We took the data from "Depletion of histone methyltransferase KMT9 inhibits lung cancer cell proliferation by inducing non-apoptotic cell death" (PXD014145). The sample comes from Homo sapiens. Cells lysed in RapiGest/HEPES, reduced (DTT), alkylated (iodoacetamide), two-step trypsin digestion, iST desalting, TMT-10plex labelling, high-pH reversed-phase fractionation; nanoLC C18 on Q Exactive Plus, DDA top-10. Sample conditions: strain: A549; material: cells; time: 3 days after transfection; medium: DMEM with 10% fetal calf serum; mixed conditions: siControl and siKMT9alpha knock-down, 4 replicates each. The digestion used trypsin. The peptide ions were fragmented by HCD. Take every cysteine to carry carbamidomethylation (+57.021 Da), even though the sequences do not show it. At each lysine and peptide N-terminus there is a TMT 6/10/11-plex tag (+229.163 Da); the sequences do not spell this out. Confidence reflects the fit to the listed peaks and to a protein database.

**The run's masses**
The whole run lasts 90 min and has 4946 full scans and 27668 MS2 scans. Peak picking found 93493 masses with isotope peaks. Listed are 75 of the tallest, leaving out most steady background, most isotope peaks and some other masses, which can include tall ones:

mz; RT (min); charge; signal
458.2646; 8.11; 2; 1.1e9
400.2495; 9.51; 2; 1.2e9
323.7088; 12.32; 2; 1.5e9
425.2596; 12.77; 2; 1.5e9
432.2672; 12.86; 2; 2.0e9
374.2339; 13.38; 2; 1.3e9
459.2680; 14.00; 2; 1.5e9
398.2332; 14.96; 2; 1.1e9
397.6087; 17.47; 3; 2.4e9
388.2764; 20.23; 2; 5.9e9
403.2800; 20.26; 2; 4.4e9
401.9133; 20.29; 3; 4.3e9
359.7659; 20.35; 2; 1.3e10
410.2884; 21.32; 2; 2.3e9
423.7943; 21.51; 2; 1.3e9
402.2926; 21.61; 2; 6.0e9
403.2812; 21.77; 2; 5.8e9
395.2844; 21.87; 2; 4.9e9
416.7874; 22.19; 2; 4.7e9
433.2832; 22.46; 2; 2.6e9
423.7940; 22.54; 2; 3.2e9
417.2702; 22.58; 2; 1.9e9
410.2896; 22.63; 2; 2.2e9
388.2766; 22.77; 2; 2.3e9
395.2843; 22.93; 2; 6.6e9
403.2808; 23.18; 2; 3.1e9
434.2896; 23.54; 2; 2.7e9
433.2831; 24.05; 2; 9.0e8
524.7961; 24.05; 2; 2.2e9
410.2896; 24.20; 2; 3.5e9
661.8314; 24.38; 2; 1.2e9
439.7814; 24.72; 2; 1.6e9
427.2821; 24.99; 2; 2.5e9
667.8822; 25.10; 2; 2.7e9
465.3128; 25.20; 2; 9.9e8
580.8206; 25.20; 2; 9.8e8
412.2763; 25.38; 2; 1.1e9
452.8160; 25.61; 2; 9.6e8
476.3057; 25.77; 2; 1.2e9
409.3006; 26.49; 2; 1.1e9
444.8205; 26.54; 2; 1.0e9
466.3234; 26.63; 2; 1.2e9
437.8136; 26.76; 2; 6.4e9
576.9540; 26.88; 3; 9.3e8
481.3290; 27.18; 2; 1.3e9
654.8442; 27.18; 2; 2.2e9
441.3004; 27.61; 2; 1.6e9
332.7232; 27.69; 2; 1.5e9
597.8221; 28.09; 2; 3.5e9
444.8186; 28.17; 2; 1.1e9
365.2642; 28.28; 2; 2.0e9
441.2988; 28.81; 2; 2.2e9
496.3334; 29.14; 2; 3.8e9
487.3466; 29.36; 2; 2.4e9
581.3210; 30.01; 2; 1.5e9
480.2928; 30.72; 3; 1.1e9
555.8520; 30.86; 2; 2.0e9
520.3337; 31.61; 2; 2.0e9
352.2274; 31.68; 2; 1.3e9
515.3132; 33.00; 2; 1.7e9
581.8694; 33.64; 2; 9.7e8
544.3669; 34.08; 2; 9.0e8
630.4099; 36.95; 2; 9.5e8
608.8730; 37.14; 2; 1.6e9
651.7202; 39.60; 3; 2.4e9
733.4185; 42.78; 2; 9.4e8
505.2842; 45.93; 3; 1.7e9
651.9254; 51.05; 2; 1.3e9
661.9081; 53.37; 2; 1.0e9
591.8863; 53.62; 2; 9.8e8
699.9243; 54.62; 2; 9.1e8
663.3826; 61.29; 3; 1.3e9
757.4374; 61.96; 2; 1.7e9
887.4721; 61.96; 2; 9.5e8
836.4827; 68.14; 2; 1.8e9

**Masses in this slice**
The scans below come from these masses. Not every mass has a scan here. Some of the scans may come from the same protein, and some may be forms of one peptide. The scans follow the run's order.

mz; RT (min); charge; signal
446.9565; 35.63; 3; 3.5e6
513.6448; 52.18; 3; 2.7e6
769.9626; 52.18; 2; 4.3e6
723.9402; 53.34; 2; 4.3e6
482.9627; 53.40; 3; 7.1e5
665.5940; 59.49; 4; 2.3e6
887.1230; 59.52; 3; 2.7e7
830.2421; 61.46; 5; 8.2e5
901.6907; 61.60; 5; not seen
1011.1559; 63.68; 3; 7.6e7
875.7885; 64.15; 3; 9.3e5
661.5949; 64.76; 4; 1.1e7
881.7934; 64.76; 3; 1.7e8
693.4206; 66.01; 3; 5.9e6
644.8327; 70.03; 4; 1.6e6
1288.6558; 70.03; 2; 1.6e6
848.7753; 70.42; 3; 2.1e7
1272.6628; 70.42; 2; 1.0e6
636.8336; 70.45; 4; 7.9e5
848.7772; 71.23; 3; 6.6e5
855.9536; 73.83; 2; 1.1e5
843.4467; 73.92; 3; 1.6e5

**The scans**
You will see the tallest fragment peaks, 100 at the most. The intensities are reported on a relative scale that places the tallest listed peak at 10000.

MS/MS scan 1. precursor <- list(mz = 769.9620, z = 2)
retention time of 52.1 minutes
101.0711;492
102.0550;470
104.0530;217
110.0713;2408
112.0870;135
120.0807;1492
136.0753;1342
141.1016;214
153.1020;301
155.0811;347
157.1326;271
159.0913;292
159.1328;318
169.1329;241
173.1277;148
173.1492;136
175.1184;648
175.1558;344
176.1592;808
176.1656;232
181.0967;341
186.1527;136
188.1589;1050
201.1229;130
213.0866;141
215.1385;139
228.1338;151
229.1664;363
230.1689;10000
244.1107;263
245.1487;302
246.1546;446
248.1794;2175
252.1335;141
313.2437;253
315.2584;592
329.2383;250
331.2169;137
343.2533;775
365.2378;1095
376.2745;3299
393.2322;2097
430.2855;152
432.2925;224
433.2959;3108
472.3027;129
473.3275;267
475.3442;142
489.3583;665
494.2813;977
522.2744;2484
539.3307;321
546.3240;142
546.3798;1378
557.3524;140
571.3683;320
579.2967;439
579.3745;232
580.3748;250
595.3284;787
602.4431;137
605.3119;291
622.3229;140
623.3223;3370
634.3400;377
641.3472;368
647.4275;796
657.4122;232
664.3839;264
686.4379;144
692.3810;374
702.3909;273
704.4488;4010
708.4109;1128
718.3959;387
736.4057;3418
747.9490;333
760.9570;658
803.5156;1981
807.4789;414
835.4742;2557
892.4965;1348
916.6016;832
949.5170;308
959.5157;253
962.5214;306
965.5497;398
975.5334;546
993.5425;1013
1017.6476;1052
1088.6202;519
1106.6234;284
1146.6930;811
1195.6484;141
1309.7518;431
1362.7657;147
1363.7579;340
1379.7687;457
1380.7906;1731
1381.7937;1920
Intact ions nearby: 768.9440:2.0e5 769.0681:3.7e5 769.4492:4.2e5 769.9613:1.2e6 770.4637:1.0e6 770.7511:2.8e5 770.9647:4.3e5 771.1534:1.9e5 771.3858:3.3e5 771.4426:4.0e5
Assignments: 230.1689 (intact tag); 704.4488 (y5); 736.4057 (b4); 623.3223 (b3); 376.2745 (y1); 433.2959 (y2); 835.4742 (b5); 522.2744 (b2); 393.2322 (b1); 803.5156 (y6); 546.3798 (y3); 892.4965 (b6); 136.0753 (immonium Y); 708.4109 (a4); 365.2378 (a1); 1017.6476 (y8); 993.5425 (b7); 494.2813 (a2); 916.6016 (y7); 1146.6930 (y9); 647.4275 (y4); 595.3284 (a3); 760.9570 (precursor-H2O 2+); 975.5334 (b7-H2O); 1088.6202 (b8-H2O); 102.0550 (immonium E); 807.4789 (a5); 965.5497 (a7); 718.3959 (b4-H2O); 605.3119 (b3-H2O); 1106.6234 (b8); 686.4379 (y5-H2O); 215.1385 (internal TL)
Possible sequences:
1. YETLVGTIGK (0.99)
Protein: M-phase phosphoprotein 6 (MPHOSPH6, Q99547)

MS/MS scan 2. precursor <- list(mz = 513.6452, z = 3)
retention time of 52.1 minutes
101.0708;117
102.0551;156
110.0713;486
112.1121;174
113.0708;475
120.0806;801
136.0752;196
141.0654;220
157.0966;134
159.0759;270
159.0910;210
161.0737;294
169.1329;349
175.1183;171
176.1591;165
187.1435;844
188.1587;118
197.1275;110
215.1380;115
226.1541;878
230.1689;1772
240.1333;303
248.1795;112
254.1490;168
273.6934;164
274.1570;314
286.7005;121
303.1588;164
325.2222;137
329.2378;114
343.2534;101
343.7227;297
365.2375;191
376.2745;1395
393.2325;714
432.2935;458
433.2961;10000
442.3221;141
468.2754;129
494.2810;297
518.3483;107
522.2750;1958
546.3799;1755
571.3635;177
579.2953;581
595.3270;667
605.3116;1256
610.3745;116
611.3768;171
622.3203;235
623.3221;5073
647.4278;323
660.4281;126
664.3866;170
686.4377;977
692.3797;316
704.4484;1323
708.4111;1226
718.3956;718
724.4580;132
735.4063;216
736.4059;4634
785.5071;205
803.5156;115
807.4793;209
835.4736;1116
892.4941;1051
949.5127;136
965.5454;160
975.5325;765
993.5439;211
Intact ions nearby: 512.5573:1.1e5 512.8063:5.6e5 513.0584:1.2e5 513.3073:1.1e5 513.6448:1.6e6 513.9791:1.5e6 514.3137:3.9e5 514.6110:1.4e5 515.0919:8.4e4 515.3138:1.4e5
Same neutral mass as scan 1, at another charge and at about the same time. The peaks in common include that scan's b6, b7, y1, y2, y3, y4, y5 and y6.
Assignments: 433.2961 (y2); 623.3221 (b3); 736.4059 (b4); 522.2750 (b2); 230.1689 (intact tag); 546.3799 (y3); 376.2745 (y1); 704.4484 (y5); 605.3116 (b3-H2O); 708.4111 (a4); 835.4736 (b5); 892.4941 (b6); 686.4377 (y5-H2O); 187.1435 (internal TL-CO); 975.5325 (b7-H2O); 718.3956 (b4-H2O); 393.2325 (b1); 595.3270 (a3); 647.4278 (y4); 494.2810 (a2); 343.7227 (y5-H2O 2+); 159.0759 (internal GT); 141.0654 (internal GT-H2O); 993.5439 (b7); 807.4793 (a5); 785.5071 (y6-H2O); 136.0752 (immonium Y); 365.2375 (a1); 273.6934 (y3 2+); 965.5454 (a7); 102.0551 (immonium E); 157.0966 (internal VG); 215.1380 (internal TL); 803.5156 (y6); 197.1275 (internal TL-H2O)
Possible sequences:
1. YETLVGTIGK (0.99)
Protein: M-phase phosphoprotein 6 (MPHOSPH6, Q99547)

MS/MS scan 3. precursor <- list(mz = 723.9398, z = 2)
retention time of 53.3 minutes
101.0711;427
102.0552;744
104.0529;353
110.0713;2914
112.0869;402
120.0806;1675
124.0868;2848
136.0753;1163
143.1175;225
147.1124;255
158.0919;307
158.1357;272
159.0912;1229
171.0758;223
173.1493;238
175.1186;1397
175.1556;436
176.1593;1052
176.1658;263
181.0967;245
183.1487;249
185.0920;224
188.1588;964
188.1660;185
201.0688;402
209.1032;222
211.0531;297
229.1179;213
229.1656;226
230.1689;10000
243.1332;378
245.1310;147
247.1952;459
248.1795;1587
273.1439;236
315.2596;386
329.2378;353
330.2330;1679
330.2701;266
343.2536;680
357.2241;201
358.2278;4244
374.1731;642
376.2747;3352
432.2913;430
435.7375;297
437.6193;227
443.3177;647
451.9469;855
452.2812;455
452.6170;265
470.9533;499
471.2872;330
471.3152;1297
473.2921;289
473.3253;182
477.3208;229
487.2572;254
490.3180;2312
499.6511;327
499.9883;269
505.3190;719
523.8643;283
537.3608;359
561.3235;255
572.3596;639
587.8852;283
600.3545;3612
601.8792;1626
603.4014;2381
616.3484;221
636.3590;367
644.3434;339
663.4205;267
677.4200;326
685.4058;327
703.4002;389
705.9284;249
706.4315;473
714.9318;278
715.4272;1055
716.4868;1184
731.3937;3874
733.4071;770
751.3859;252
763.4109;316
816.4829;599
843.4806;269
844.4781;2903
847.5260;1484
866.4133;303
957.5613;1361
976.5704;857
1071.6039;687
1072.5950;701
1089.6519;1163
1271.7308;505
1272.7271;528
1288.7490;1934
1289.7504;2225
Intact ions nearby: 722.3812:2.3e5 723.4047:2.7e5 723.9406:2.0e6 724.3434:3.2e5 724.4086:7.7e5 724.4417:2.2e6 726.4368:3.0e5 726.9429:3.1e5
Assignments: 230.1689 (intact tag); 358.2278 (b1); 731.3937 (b4); 600.3545 (b3); 376.2747 (y1); 844.4781 (b5); 603.4014 (y3); 490.3180 (y2); 330.2330 (a1); 847.5260 (y5); 957.5613 (b6); 471.3152 (b2); 716.4868 (y4); 1089.6519 (y7); 715.4272 (precursor-NH3 2+); 976.5704 (y6); 102.0552 (immonium E); 1071.6039 (b7); 443.3177 (a2); 374.1731 (internal LEM); 572.3596 (a3); 816.4829 (a5); 101.0711 (immonium Q); 703.4002 (a4); 104.0529 (immonium M); 473.2921 (y2-NH3); 714.9318 (precursor-H2O 2+); 487.2572 (internal LEMI)
Possible sequences:
1. QLEMILNK (0.99)
Protein: Aldo-keto reductase family 1 member C3 (AKR1C3, P42330) (or a close relative)

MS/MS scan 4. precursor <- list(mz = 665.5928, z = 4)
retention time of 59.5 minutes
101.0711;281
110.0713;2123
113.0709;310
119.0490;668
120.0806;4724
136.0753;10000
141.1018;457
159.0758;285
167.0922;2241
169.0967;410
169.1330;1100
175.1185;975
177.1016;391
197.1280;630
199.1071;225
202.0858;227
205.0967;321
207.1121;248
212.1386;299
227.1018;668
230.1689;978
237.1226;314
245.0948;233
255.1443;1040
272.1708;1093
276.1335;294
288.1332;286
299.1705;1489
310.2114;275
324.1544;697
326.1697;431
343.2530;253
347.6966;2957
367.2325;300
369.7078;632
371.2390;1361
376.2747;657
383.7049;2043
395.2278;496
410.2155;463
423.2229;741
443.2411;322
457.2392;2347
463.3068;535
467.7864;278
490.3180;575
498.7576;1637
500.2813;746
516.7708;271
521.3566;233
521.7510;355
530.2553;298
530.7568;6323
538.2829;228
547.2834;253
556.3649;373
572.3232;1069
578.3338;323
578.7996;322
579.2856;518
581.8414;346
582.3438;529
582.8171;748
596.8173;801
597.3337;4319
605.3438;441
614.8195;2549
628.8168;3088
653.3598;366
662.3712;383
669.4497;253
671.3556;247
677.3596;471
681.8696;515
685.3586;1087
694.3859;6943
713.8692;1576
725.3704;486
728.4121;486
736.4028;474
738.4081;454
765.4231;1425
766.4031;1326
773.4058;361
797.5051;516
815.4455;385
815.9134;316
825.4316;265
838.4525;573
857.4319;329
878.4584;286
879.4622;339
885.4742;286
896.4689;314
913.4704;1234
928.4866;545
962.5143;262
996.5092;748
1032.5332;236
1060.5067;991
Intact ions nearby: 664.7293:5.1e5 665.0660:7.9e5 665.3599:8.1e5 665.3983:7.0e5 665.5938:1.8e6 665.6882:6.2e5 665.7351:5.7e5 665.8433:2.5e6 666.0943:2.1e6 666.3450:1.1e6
Assignments: 136.0753 (immonium Y); 694.3859 (y6); 530.7568 (b7 2+); 120.0806 (immonium F); 597.3337 (y5); 628.8168 (b9 2+); 347.6966 (y6 2+); 457.2392 (b6 2+); 110.0713 (immonium H); 383.7049 (b5 2+); 713.8692 (b11 2+); 299.1705 (y5 2+); 765.4231 (y7); 371.2390 (y3); 766.4031 (b5); 913.4704 (b6); 169.1330 (internal PV-CO); 272.1708 (y2); 685.3586 (b10 2+); 572.3232 (b3); 255.1443 (y2-NH3); 1060.5067 (b7); 230.1689 (intact tag); 175.1185 (y1); 996.5092 (b7-CH4SO); 500.2813 (y4); 423.2229 (internal PPEV); 324.1544 (internal PPE); 227.1018 (internal PE); 197.1280 (internal PV); 928.4866 (y8); 579.2856 (b8 2+); 677.3596 (y6-NH3); 141.1018 (internal AP-CO); 738.4081 (a5); 326.1697 (internal PEV); 169.0967 (internal AP); 177.1016 (internal GF-CO); 521.7510 (b7-H2O 2+); 857.4319 (b14-H2O 2+); 205.0967 (internal GF); 815.9134 (b13 2+); 367.2325 (internal PVLG); 885.4742 (a6); 159.0758 (internal GT); 310.2114 (internal PVL); 343.2530 (b1); 245.0948 (internal M(ox)P); 199.1071 (internal PE-CO)
Possible sequences:
1. LNDGHFM(ox)PVLGFGTYAPPEVPR (0.99)
Protein: Aldo-keto reductase family 1 member C3 (AKR1C3, P42330) (or a close relative)

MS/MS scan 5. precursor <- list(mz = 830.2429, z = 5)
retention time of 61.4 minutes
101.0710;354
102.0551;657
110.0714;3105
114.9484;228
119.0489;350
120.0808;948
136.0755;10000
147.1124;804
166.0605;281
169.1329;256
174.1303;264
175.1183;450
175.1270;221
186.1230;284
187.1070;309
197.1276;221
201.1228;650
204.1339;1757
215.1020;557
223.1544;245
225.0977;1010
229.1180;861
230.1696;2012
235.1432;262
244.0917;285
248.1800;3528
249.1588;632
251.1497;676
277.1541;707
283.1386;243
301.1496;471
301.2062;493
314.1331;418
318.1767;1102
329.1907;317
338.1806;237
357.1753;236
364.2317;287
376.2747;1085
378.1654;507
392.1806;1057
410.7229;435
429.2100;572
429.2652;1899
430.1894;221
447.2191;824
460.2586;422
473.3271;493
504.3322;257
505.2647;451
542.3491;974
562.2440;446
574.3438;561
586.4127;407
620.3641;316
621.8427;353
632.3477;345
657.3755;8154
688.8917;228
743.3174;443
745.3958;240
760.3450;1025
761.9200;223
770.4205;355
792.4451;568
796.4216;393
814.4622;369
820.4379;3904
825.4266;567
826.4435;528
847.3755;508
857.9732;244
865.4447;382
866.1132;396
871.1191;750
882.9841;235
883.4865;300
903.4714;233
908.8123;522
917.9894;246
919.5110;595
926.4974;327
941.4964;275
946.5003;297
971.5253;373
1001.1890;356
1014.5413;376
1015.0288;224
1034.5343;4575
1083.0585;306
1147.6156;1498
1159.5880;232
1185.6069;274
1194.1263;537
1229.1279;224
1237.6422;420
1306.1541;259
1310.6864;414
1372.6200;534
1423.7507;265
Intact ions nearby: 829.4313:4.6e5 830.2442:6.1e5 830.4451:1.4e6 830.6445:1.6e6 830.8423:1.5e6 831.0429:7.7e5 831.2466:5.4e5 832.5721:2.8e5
Assignments: 136.0755 (immonium Y); 657.3755 (b4); 1034.5343 (b7); 820.4379 (b5); 110.0714 (immonium H); 230.1696 (intact tag); 429.2652 (b2); 1147.6156 (b8); 376.2747 (y1); 392.1806 (internal LDY); 225.0977 (internal HS); 542.3491 (b3); 229.1180 (internal LD); 871.1191 (y20 3+); 277.1541 (internal LY); 251.1497 (internal IH); 102.0551 (immonium E); 201.1228 (internal SL); 249.1588 (internal LY-CO); 919.5110 (b6); 792.4451 (a5); 825.4266 (y19 3+); 215.1020 (internal VD); 1194.1263 (y18 2+); 908.8123 (y21 3+); 378.1654 (internal DYV); 301.2062 (b1); 505.2647 (internal DLYL); 1237.6422 (y19 2+); 314.1331 (internal PTD); 1310.6864 (b9); 796.4216 (y18 3+); 101.0710 (immonium Q); 187.1070 (internal VD-CO); 946.5003 (y22 3+); 364.2317 (internal LIH); 244.0917 (internal EN); 1185.6069 (y18-NH3 2+); 1423.7507 (b10); 223.1544 (internal IH-CO); 338.1806 (internal IHS); 357.1753 (internal QLD); 1229.1279 (y19-NH3 2+)
Possible sequences:
1. AQLDYVDLYLIHSPMSLKPGEELSPTDENGK (0.90)
Protein: Aldo-keto reductase family 1 member C3 (AKR1C3, P42330)

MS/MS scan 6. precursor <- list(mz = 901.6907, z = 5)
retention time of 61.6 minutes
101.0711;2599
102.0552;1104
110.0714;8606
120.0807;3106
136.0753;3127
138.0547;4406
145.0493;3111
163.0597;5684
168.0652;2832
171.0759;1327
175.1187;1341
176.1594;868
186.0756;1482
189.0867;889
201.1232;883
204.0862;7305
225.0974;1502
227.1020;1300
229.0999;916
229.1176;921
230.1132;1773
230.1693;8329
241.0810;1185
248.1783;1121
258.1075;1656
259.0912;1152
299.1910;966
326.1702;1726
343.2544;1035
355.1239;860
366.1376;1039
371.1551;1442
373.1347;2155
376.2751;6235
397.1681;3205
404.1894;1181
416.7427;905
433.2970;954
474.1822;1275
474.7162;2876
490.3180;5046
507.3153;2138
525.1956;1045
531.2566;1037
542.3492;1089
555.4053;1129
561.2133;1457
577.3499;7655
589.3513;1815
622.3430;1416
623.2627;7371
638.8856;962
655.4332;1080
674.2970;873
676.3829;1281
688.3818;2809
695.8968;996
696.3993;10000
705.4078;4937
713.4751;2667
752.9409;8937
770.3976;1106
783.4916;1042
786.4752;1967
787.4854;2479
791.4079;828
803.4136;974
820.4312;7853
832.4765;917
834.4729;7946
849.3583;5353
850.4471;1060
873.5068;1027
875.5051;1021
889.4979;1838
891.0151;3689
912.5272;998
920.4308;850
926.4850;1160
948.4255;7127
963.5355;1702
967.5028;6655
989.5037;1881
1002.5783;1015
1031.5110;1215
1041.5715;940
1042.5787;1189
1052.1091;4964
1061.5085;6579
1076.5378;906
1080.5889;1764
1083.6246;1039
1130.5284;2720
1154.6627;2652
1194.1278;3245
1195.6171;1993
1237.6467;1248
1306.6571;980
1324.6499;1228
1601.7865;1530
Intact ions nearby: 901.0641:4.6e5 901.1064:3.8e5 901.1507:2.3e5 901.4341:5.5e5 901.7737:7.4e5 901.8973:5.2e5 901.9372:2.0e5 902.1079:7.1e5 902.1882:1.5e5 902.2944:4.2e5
Against scan 5, this peptide measures about 357.24 Da heavier. Shared peaks include scan 5's y1, y18 2+ and y19 2+.
Assignments: 696.3993 (b8 2+); 752.9409 (b9 2+); 110.0714 (immonium H); 230.1693 (intact tag); 834.4729 (b10 2+); 376.2751 (y1); 891.0151 (b11 2+); 1194.1278 (y18 2+); 136.0753 (immonium Y); 101.0711 (immonium Q); 786.4752 (internal PMSLK); 989.5037 (y7); 589.3513 (b6 2+); 1601.7865 (y13); 676.3829 (y4); 1237.6467 (y19 2+); 102.0552 (immonium E); 655.4332 (internal SLKP); 638.8856 (b7 2+); 433.2970 (y2); 1076.5378 (y8); 791.4079 (y5)
Possible sequences:
1. KAQLDYVDLYLIHSPMSLKPGEELSPTDENGK (0.99)
Protein: Aldo-keto reductase family 1 member C3 (AKR1C3, P42330)

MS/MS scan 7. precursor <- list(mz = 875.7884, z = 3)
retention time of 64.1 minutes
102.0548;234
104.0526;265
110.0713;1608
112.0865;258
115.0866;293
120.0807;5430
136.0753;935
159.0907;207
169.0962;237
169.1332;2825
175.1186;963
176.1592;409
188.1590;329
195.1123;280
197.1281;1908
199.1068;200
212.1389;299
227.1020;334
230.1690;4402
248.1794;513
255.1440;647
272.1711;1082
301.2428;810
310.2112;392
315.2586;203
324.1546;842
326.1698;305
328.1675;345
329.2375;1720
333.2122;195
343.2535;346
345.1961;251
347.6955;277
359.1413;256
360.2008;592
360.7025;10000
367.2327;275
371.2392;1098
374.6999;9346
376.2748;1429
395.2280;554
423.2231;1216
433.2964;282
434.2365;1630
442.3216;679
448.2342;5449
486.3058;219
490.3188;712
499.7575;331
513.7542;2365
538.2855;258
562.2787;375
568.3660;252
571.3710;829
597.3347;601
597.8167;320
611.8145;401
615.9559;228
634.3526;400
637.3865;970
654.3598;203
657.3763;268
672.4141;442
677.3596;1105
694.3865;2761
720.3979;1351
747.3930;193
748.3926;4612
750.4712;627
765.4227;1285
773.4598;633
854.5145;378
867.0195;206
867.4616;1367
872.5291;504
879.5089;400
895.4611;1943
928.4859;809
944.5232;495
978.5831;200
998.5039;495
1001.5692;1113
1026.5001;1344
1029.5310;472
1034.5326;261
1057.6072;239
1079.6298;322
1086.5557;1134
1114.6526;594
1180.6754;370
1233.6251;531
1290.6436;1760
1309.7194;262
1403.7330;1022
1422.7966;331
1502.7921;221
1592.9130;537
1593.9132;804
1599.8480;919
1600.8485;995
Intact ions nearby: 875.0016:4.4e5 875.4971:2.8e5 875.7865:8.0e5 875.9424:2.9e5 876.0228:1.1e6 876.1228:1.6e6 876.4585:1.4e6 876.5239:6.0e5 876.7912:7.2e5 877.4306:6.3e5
Against scan 4, this peptide measures about 34.00 Da lighter. Shared peaks include scan 4's y1, y2, y3, y5, y6, y6 2+, y7 and y8. Shifted by that mass, divided by the ion's charge: scan 4's b7 to 1026.5001, b7 2+ to 513.7542, b8 2+ to 562.2787, b9 2+ to 611.8145.
Assignments: 374.6999 (b5 2+); 448.2342 (b6 2+); 120.0807 (immonium F); 748.3926 (b5); 230.1690 (intact tag); 169.1332 (internal PV-CO); 694.3865 (y6); 513.7542 (b7 2+); 895.4611 (b6); 197.1281 (internal PV); 1290.6436 (y12); 110.0713 (immonium H); 867.4616 (a6); 720.3979 (a5); 1026.5001 (b7); 765.4227 (y7); 423.2231 (internal PPEV); 1086.5557 (y10); 677.3596 (y6-NH3); 371.2392 (y3); 272.1711 (y2); 1403.7330 (y13); 1600.8485 (y15 13C); 175.1186 (y1); 136.0753 (immonium Y); 1599.8480 (y15); 324.1546 (internal PPE); 928.4859 (y8); 255.1440 (y2-NH3); 597.3347 (y5); 1233.6251 (y11); 998.5039 (a7); 1029.5310 (y9); 611.8145 (b9 2+); 310.2112 (internal PVL); 562.2787 (b8 2+); 343.2535 (b1); 328.1675 (internal MPV); 227.1020 (internal PE); 326.1698 (internal PEV); 195.1123 (internal PP); 347.6955 (y6 2+); 367.2327 (internal PVLG); 104.0526 (immonium M); 112.0865 (immonium R-NH3); 169.0962 (internal AP); 102.0548 (immonium E); 1502.7921 (y14); 315.2586 (a1); 199.1068 (internal PE-CO)
Possible sequences:
1. LND(-h2o)GHFMPVLGFGTYAPPEVPR (0.85)
Protein: Aldo-keto reductase family 1 member C3 (AKR1C3, P42330) (or a close relative)

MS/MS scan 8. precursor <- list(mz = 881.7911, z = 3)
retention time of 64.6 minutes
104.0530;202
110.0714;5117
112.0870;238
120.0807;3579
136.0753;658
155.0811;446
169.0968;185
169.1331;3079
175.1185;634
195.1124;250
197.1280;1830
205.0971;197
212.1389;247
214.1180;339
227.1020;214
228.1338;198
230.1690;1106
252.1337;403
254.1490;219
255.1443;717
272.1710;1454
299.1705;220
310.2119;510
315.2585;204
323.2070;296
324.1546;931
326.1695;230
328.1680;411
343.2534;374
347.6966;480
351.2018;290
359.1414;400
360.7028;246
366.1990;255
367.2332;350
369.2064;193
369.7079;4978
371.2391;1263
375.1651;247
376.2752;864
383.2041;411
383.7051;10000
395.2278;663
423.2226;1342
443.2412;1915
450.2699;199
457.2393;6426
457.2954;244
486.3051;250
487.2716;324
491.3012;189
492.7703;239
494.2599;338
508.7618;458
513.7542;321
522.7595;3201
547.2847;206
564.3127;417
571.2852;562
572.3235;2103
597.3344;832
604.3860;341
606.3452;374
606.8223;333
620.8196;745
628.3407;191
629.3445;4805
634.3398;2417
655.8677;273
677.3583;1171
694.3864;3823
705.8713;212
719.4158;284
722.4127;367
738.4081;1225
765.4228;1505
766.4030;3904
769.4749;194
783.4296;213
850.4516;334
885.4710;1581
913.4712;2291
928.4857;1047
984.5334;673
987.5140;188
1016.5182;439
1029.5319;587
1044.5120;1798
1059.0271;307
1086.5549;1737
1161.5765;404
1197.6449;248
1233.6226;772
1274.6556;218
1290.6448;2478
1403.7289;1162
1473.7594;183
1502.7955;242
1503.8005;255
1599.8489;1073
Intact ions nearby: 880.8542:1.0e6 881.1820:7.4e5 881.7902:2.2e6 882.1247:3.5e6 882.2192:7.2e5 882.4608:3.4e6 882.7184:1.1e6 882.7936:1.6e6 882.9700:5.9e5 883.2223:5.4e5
Against scan 4, this peptide measures about 15.99 Da lighter. The peaks in common include that scan's y2, y3, y5, y5 2+, y6, y6 2+, y7 and y8. Shifted by that mass, divided by the ion's charge: scan 4's b7 to 1044.5120, b7 2+ to 522.7595, b8 2+ to 571.2852, b9 2+ to 620.8196, b10 2+ to 677.3583.
Assignments: 383.7051 (b5 2+); 457.2393 (b6 2+); 110.0714 (immonium H); 629.3445 (b4); 766.4030 (b5); 694.3864 (y6); 120.0807 (immonium F); 522.7595 (b7 2+); 169.1331 (internal PV-CO); 1290.6448 (y12); 913.4712 (b6); 572.3235 (b3); 197.1280 (internal PV); 1044.5120 (b7); 1086.5549 (y10); 885.4710 (a6); 765.4228 (y7); 272.1710 (y2); 423.2226 (internal PPEV); 371.2391 (y3); 738.4081 (a5); 677.3583 (b10 2+); 1403.7289 (y13); 230.1690 (intact tag); 1599.8489 (y15); 928.4857 (y8); 324.1546 (internal PPE); 597.3344 (y5); 1233.6226 (y11); 620.8196 (b9 2+); 255.1443 (y2-NH3); 136.0753 (immonium Y); 175.1185 (y1); 1029.5319 (y9); 571.2852 (b8 2+); 310.2119 (internal PVL); 347.6966 (y6 2+); 1016.5182 (a7); 328.1680 (internal MPV); 343.2534 (b1); 367.2332 (internal PVLG); 513.7542 (b7-H2O 2+); 1503.8005 (y14 13C); 195.1124 (internal PP); 457.2954 (b2); 1502.7955 (y14); 112.0870 (immonium R-NH3); 326.1695 (internal PEV); 299.1705 (y5 2+); 227.1020 (internal PE); 705.8713 (b11 2+); 315.2585 (a1); 104.0530 (immonium M); 205.0971 (internal GF); 169.0968 (internal AP)
Possible sequences:
1. LNDGHFMPVLGFGTYAPPEVPR (0.99)
Protein: Aldo-keto reductase family 1 member C3 (AKR1C3, P42330) (or a close relative)
Another precursor seems to contribute: EAGFPPGVVNIVPGYGPTAGAAISSHMDIDK [z=4] - 376.2752 (y1); 487.2716 (b3); 491.3012 (y2); 604.3860 (y3); 634.3398 (b4); 719.4158 (y4); 850.4516 (y5); 984.5334 (b8); 987.5140 (y6); 1161.5765 (y8); 1197.6449 (b10); 1274.6556 (y9); 1473.7594 (y12)

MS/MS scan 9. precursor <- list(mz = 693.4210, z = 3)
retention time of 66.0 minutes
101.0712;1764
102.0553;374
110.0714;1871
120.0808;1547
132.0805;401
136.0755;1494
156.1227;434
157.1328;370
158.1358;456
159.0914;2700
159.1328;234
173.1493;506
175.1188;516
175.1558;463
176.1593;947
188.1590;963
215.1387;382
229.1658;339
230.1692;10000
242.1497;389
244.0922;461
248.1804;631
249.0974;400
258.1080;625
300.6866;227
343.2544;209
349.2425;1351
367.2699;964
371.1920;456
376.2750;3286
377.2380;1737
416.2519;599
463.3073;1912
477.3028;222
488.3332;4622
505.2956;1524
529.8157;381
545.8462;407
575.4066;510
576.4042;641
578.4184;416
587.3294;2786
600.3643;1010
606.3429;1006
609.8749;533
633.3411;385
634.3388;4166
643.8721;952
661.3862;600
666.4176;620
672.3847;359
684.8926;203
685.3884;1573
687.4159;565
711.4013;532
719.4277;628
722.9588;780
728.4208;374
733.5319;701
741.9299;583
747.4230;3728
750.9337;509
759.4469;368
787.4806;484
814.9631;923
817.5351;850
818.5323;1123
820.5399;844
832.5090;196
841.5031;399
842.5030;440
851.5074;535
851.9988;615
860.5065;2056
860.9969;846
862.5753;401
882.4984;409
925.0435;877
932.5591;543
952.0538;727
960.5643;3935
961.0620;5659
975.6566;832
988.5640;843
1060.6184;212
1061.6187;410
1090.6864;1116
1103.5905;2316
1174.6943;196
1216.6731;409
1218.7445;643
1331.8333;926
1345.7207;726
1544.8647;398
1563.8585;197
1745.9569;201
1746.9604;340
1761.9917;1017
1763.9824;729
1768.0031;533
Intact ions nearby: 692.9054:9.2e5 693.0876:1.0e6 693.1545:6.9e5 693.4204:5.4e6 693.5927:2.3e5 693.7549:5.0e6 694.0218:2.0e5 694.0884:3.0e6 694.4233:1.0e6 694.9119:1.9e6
Assignments: 230.1692 (intact tag); 488.3332 (y4 2+); 634.3388 (b3); 960.5643 (a6); 747.4230 (b4); 376.2750 (y1); 1103.5905 (b7); 860.5065 (b5); 101.0712 (immonium Q); 377.2380 (b1); 120.0808 (immonium F); 505.2956 (b2); 349.2425 (a1); 1090.6864 (y5); 606.3429 (a3); 367.2699 (y2 2+); 1331.8333 (y7); 988.5640 (b6); 975.6566 (y4); 722.9588 (y8 2+); 1345.7207 (b9); 733.5319 (y2); 1218.7445 (y6); 719.4277 (a4); 666.4176 (y7 2+); 851.9988 (b10 2+); 687.4159 (precursor-H2O 3+); 851.5074 (y10 2+); 609.8749 (y6 2+); 787.4806 (y9 2+); 371.1920 (internal QEL); 842.5030 (b5-H2O); 1216.6731 (b8); 545.8462 (y5 2+); 862.5753 (y3); 102.0553 (immonium E); 477.3028 (a2); 832.5090 (a5)
Possible sequences:
1. FQELLQDLEKK (0.99)
Protein: Large ribosomal subunit protein mL64 (GADD45GIP1, Q8TAE8)

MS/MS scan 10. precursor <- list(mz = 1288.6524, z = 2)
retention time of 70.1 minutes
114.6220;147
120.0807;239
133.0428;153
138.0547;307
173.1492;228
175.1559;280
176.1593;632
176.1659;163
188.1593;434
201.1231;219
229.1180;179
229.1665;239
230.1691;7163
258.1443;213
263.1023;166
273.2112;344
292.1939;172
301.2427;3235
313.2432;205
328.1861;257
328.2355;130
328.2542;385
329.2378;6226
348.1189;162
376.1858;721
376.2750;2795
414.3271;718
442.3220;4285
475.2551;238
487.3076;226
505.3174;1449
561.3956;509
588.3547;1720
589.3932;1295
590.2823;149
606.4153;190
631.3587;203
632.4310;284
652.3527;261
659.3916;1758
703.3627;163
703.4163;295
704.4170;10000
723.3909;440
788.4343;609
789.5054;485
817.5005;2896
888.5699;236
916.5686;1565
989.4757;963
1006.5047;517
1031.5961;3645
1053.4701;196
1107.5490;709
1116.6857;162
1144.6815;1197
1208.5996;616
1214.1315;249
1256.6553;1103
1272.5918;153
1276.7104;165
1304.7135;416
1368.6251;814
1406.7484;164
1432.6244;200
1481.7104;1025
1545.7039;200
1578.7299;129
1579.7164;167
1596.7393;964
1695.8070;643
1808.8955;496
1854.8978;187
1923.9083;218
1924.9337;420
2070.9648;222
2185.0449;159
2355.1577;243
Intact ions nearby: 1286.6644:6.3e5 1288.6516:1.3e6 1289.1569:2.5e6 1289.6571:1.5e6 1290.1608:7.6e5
Assignments: 704.4170 (b4); 230.1691 (intact tag); 329.2378 (b1); 442.3220 (b2); 1031.5961 (b7); 301.2427 (a1); 817.5005 (b5); 376.2750 (y1); 659.3916 (y4-CH4SO); 588.3547 (y3-CH4SO); 916.5686 (b6); 505.3174 (y2); 589.3932 (b3); 1144.6815 (b8); 1256.6553 (precursor-CH4SO 2+); 1481.7104 (y10-CH4SO); 1596.7393 (y11-CH4SO); 1368.6251 (y9-CH4SO); 376.1858 (internal IFD); 414.3271 (a2); 1107.5490 (y7-CH4SO); 1695.8070 (y12-CH4SO); 1208.5996 (y8-CH4SO); 788.4343 (y5-CH4SO); 1006.5047 (y6-CH4SO); 561.3956 (a3); 1808.8955 (y13-CH4SO); 789.5054 (a5); 723.3909 (y4); 1304.7135 (b9); 652.3527 (y3); 328.1861 (internal DIV); 120.0807 (immonium F); 475.2551 (internal FDIV); 888.5699 (a6); 487.3076 (y2-H2O); 201.1231 (internal DI-CO); 1923.9083 (y14-CH4SO); 1432.6244 (y9); 1545.7039 (y10); 1053.4701 (y6-NH3); 229.1180 (internal DI); 263.1023 (internal FD); 1276.7104 (a9); 1116.6857 (a8); 348.1189 (internal W(diox)E); 1272.5918 (y8); 133.0428 (immonium C(cam))
Possible sequences:
1. VIFDIVDLCTTW(diox)EAM(ox)EK (0.85)
Protein: Aldo-keto reductase family 1 member C3 (AKR1C3, P42330)

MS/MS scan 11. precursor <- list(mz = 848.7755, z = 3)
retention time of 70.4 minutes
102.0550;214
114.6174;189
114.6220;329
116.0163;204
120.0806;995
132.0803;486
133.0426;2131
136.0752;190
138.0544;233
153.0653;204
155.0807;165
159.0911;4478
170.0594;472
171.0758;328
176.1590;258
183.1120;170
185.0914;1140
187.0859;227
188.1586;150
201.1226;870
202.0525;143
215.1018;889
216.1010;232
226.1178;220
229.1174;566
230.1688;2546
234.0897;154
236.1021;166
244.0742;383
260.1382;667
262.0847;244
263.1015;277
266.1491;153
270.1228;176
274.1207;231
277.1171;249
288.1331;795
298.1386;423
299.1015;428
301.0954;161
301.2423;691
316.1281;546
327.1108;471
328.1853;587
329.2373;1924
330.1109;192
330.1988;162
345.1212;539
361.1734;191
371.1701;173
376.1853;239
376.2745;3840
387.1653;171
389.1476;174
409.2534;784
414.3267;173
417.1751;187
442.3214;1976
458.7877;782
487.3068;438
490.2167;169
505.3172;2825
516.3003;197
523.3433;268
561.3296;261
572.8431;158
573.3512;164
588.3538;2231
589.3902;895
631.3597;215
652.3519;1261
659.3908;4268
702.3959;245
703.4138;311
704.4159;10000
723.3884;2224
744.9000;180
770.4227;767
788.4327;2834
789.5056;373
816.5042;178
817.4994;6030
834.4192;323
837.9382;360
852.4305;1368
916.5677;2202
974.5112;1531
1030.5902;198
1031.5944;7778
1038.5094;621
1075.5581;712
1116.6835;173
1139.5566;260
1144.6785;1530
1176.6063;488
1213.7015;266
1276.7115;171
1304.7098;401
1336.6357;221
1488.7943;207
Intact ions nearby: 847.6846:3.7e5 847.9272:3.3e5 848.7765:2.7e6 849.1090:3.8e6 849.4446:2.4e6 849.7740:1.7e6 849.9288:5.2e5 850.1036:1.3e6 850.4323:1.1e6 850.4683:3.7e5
Against scan 10, this peptide measures about 31.99 Da lighter. Recurring here: that scan's b6, b7, b8, b9, y1, y2, y3 and y4.
Assignments: 704.4159 (b4); 1031.5944 (b7); 817.4994 (b5); 159.0911 (immonium W); 659.3908 (y4-CH4SO); 376.2745 (y1); 788.4327 (y5-CH4SO); 505.3172 (y2); 230.1688 (intact tag); 588.3538 (y3-CH4SO); 723.3884 (y4); 916.5677 (b6); 133.0426 (immonium C(cam)); 442.3214 (b2); 329.2373 (b1); 974.5112 (y6-CH4SO); 1144.6785 (b8); 852.4305 (y5); 652.3519 (y3); 120.0806 (immonium F); 589.3902 (b3); 215.1018 (internal VD); 201.1226 (internal DI-CO); 288.1331 (internal TW); 1075.5581 (y7-CH4SO); 301.2423 (a1); 260.1382 (internal TW-CO); 1038.5094 (y6); 328.1853 (internal DIV); 229.1174 (internal DI); 316.1281 (internal WE); 1176.6063 (y8-CH4SO); 487.3068 (y2-H2O); 1304.7098 (b9); 244.0742 (internal CT-H2O); 789.5056 (a5); 834.4192 (y5-H2O); 263.1015 (internal FD); 1139.5566 (y7); 262.0847 (internal CT); 376.1853 (internal IFD); 274.1207 (internal LC); 1336.6357 (y9-CH4SO); 102.0550 (immonium E); 1488.7943 (b11-H2O); 417.1751 (internal TWE); 270.1228 (internal TW-H2O); 389.1476 (internal DLC); 414.3267 (a2); 1116.6835 (a8); 387.1653 (internal WEA); 1276.7115 (a9); 234.0897 (internal CT-CO)
Possible sequences:
1. VIFDIVDLCTTWEAM(ox)EK (0.99)
Protein: Aldo-keto reductase family 1 member C3 (AKR1C3, P42330)

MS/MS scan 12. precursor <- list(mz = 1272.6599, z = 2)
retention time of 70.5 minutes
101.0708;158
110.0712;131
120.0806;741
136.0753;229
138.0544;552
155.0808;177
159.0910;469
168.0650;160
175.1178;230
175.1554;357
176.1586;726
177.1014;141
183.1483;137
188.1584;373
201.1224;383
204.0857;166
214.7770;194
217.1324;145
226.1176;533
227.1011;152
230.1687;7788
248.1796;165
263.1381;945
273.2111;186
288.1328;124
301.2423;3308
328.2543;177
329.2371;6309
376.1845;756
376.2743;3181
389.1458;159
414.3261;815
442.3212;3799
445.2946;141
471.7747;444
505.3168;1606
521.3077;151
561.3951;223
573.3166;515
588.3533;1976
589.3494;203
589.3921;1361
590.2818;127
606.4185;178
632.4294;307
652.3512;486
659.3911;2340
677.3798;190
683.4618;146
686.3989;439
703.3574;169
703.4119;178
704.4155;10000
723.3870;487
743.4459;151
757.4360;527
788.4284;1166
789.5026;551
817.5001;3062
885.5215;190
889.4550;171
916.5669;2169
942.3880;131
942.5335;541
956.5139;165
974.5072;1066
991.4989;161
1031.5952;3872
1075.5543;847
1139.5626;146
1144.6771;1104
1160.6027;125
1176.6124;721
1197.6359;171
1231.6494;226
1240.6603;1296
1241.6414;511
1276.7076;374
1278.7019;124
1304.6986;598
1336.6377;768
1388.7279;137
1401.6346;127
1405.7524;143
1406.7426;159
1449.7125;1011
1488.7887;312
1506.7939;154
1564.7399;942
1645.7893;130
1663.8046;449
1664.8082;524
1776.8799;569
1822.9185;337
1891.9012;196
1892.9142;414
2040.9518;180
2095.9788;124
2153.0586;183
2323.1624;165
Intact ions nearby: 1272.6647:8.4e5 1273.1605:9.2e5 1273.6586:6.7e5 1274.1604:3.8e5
The same neutral mass as scan 11, in a different charge state and at about the same time. Recurring here: scan 11's b7, b8, b9, y1, y2, y3, y4 and y7.
Assignments: 704.4155 (b4); 230.1687 (intact tag); 329.2371 (b1); 1031.5952 (b7); 442.3212 (b2); 301.2423 (a1); 376.2743 (y1); 817.5001 (b5); 659.3911 (y4-CH4SO); 916.5669 (b6); 588.3533 (y3-CH4SO); 505.3168 (y2); 589.3921 (b3); 1240.6603 (precursor-CH4SO 2+); 788.4284 (y5-CH4SO); 1144.6771 (b8); 974.5072 (y6-CH4SO); 1449.7125 (y10-CH4SO); 1564.7399 (y11-CH4SO); 1075.5543 (y7-CH4SO); 414.3261 (a2); 1336.6377 (y9-CH4SO); 376.1845 (internal IFD); 120.0806 (immonium F); 1176.6124 (y8-CH4SO); 1304.6986 (b9); 789.5026 (a5); 1664.8082 (y12-CH4SO 13C); 723.3870 (y4); 652.3512 (y3); 159.0910 (immonium W); 1663.8046 (y12-CH4SO); 686.3989 (b4-H2O); 1276.7076 (a9); 1488.7887 (b11-H2O); 561.3951 (a3); 389.1458 (internal DLC); 1506.7939 (b11); 1139.5626 (y7); 1405.7524 (b10); 288.1328 (internal TW)
Possible sequences:
1. VIFDIVDLCTTWEAM(ox)EK (0.99)
Protein: Aldo-keto reductase family 1 member C3 (AKR1C3, P42330)

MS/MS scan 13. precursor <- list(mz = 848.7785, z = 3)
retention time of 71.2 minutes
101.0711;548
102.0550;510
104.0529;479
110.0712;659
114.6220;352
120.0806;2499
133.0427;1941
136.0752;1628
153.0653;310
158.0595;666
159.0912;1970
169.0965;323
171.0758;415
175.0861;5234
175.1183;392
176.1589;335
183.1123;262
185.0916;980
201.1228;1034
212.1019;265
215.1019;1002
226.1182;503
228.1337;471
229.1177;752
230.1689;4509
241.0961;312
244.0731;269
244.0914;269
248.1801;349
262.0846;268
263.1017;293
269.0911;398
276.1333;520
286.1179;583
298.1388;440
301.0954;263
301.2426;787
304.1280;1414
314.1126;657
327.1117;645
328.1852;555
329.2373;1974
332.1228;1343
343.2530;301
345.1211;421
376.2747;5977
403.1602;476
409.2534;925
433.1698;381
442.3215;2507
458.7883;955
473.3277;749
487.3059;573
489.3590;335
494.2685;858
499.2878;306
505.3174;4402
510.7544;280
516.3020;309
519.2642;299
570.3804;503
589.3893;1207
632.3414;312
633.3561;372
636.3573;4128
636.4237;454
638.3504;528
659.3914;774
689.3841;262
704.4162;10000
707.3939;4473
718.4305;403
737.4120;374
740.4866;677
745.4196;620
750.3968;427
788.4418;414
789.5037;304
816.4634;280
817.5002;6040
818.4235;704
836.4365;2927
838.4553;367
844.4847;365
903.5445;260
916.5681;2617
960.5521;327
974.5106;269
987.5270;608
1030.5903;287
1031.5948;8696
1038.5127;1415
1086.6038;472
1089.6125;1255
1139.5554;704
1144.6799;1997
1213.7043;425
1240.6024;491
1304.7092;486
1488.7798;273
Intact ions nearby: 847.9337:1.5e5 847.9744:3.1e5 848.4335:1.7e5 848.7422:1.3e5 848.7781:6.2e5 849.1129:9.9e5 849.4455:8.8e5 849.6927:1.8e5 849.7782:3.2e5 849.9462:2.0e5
Same neutral mass as scan 12, in a different charge state. A modification may sit on another residue here, which would move the fragments between the two sites. Recurring here: scan 12's b5, b6, b7, b8, b9, y1, y2 and y7.
Assignments: 704.4162 (b4); 1031.5948 (b7); 817.5002 (b5); 376.2747 (y1); 230.1689 (intact tag); 707.3939 (y4); 505.3174 (y2); 636.3573 (y3); 836.4365 (y5); 916.5681 (b6); 442.3215 (b2); 120.0806 (immonium F); 1144.6799 (b8); 329.2373 (b1); 159.0912 (immonium W); 133.0427 (immonium C(cam)); 1038.5127 (y6); 304.1280 (internal TW(ox)); 332.1228 (internal W(ox)E); 589.3893 (b3); 201.1228 (internal DI-CO); 215.1019 (internal VD); 301.2426 (a1); 229.1177 (internal DI); 1139.5554 (y7); 818.4235 (y5-H2O); 314.1126 (internal W(ox)E-H2O); 286.1179 (internal TW(ox)-H2O); 487.3059 (y2-H2O); 328.1852 (internal DIV); 276.1333 (internal TW(ox)-CO); 102.0550 (immonium E); 1240.6024 (y8); 1304.7092 (b9); 104.0529 (immonium M); 403.1602 (internal W(ox)EA); 433.1698 (internal TW(ox)E); 789.5037 (a5); 263.1017 (internal FD); 510.7544 (y6-H2O 2+); 1488.7798 (b11-H2O); 244.0731 (internal CT-H2O); 262.0846 (internal CT); 689.3841 (y4-H2O)
Possible sequences:
1. VIFDIVDLCTTW(ox)EAMEK (0.99)
Protein: Aldo-keto reductase family 1 member C3 (AKR1C3, P42330)

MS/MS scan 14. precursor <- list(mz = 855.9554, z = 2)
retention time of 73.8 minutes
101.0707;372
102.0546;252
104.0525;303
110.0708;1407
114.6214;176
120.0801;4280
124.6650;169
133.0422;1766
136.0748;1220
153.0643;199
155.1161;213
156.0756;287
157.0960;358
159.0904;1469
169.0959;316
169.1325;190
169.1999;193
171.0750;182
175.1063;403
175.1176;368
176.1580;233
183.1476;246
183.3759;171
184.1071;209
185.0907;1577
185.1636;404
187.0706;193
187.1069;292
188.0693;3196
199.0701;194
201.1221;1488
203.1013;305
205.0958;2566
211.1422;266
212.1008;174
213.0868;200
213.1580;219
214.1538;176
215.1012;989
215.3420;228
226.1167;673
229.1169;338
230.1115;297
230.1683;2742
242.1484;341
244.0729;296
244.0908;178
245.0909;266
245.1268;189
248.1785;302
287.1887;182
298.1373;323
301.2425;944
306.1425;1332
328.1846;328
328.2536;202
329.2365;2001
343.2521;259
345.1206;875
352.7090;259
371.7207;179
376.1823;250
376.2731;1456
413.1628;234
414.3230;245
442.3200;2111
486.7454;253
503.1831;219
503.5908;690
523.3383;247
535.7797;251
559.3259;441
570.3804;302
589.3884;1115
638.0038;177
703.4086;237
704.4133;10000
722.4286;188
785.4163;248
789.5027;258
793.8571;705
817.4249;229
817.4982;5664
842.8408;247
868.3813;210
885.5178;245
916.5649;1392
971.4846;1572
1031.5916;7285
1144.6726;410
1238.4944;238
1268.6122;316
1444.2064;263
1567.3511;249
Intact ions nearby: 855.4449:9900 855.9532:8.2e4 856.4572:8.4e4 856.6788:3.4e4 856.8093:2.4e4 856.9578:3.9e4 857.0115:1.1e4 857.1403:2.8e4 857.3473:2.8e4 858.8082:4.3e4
Compared with scan 11, the neutral mass is about 833.41 Da lighter. Shared peaks include that scan's b1, b2, b3, b4, b5, b6, b7 and b8. Moved by the same mass: scan 11's y6 to 205.0958 (y1 here), y7 to 306.1425 (y2 here).
Assignments: 704.4133 (b4); 1031.5916 (b7); 817.4982 (b5); 120.0801 (immonium F); 230.1683 (intact tag); 205.0958 (y1); 442.3200 (b2); 329.2365 (b1); 133.0422 (immonium C(cam)); 185.0907 (internal TT-H2O); 201.1221 (internal DI-CO); 159.0904 (immonium W); 916.5649 (b6); 306.1425 (y2); 589.3884 (b3); 215.1012 (internal VD); 301.2425 (a1); 1144.6726 (b8); 185.1636 (internal IV-CO); 175.1063 (internal TT-CO); 229.1169 (internal DI); 328.1846 (internal DIV); 203.1013 (internal TT); 187.1069 (internal VD-CO); 789.5027 (a5); 376.1823 (internal IFD); 414.3230 (a2); 213.1580 (internal IV)
Possible sequences:
1. VIFDIVDLCTTW (0.99)
Protein: Aldo-keto reductase family 1 member C3 (AKR1C3, P42330)

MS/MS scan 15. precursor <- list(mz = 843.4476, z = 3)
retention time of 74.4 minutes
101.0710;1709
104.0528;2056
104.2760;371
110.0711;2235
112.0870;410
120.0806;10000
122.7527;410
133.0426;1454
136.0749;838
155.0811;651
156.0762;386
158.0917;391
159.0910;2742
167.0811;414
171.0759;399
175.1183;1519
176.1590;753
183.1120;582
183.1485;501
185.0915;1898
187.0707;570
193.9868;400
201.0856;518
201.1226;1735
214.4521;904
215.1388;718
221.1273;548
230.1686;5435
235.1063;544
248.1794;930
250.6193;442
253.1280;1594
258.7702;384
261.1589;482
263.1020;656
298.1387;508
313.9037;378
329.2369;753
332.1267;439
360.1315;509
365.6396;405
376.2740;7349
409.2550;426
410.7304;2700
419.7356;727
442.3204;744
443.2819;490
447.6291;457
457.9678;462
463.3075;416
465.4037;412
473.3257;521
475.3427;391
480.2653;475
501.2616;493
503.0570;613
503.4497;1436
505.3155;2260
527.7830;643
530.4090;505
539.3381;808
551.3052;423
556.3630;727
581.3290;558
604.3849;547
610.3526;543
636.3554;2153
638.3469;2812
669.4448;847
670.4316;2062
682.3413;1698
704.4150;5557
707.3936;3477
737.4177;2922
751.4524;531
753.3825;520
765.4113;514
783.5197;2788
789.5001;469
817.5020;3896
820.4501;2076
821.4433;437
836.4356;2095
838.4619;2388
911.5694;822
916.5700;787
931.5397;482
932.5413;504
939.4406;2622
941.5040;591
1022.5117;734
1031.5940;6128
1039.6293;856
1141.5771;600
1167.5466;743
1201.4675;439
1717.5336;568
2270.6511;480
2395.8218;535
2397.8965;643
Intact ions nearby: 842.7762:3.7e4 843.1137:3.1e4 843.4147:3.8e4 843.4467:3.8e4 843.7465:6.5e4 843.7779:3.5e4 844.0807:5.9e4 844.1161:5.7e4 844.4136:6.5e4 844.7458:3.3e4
Compared with scan 11, the neutral mass is about 15.98 Da lighter. Recurring here: scan 11's b1, b2, b4, b5, b6, b7, y1 and y2. Moved by the same mass: scan 11's y3 to 636.3554, y4 to 707.3936, y5 to 836.4356, y6 to 1022.5117.
Assignments: 120.0806 (immonium F); 376.2740 (y1); 1031.5940 (b7); 704.4150 (b4); 230.1686 (intact tag); 817.5020 (b5); 707.3936 (y4); 159.0910 (immonium W); 505.3155 (y2); 636.3554 (y3); 836.4356 (y5); 104.0528 (immonium M); 133.0426 (immonium C(cam)); 916.5700 (b6); 329.2369 (b1); 442.3204 (b2); 1022.5117 (y6); 789.5001 (a5); 332.1267 (internal EAM)
Possible sequences:
1. VIFDIVDLCTTWEAMEK (0.99)
Protein: Aldo-keto reductase family 1 member C3 (AKR1C3, P42330)

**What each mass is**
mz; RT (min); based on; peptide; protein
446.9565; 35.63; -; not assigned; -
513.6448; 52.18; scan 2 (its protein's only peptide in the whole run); YETLVGTIGK; MPHOSPH6 (rests on one peptide)
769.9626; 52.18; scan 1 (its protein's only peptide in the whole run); YETLVGTIGK; MPHOSPH6 (rests on one peptide)
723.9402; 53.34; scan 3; QLEMILNK; AKR1C3 (or a close relative)
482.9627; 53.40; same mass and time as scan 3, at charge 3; QLEMILNK; AKR1C3 (or a close relative)
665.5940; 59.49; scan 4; LNDGHFM(ox)PVLGFGTYAPPEVPR; AKR1C3 (or a close relative)
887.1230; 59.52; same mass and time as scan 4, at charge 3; LNDGHFM(ox)PVLGFGTYAPPEVPR; AKR1C3 (or a close relative)
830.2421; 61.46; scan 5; AQLDYVDLYLIHSPMSLKPGEELSPTDENGK; AKR1C3
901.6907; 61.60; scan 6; KAQLDYVDLYLIHSPMSLKPGEELSPTDENGK; AKR1C3
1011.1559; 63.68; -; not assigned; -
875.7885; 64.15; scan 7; LND(-h2o)GHFMPVLGFGTYAPPEVPR; AKR1C3 (or a close relative)
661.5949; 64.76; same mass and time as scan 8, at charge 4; LNDGHFMPVLGFGTYAPPEVPR; AKR1C3 (or a close relative)
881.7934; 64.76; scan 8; LNDGHFMPVLGFGTYAPPEVPR; AKR1C3 (or a close relative)
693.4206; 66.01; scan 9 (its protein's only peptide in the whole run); FQELLQDLEKK; GADD45GIP1 (rests on one peptide)
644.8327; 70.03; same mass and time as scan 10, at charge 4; VIFDIVDLCTTW(diox)EAM(ox)EK; AKR1C3
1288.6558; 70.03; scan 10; VIFDIVDLCTTW(diox)EAM(ox)EK; AKR1C3
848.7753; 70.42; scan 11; VIFDIVDLCTTWEAM(ox)EK; AKR1C3
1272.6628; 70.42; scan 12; VIFDIVDLCTTWEAM(ox)EK; AKR1C3
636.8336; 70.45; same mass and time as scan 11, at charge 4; VIFDIVDLCTTWEAM(ox)EK; AKR1C3
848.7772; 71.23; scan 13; VIFDIVDLCTTW(ox)EAMEK; AKR1C3
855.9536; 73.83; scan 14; VIFDIVDLCTTW; AKR1C3
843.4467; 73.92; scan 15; VIFDIVDLCTTWEAMEK; AKR1C3

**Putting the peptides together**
- Scans 3, 4, 5, 6, 7, 8, 10, 11, 12, 13, 14 and 15: 6 peptides of Aldo-keto reductase family 1 member C3 (AKR1C3, P42330). These scans cover residues 10-31, 105-153 and 172-179 of its 323 residues. 2 of the peptides could also come from a close relative.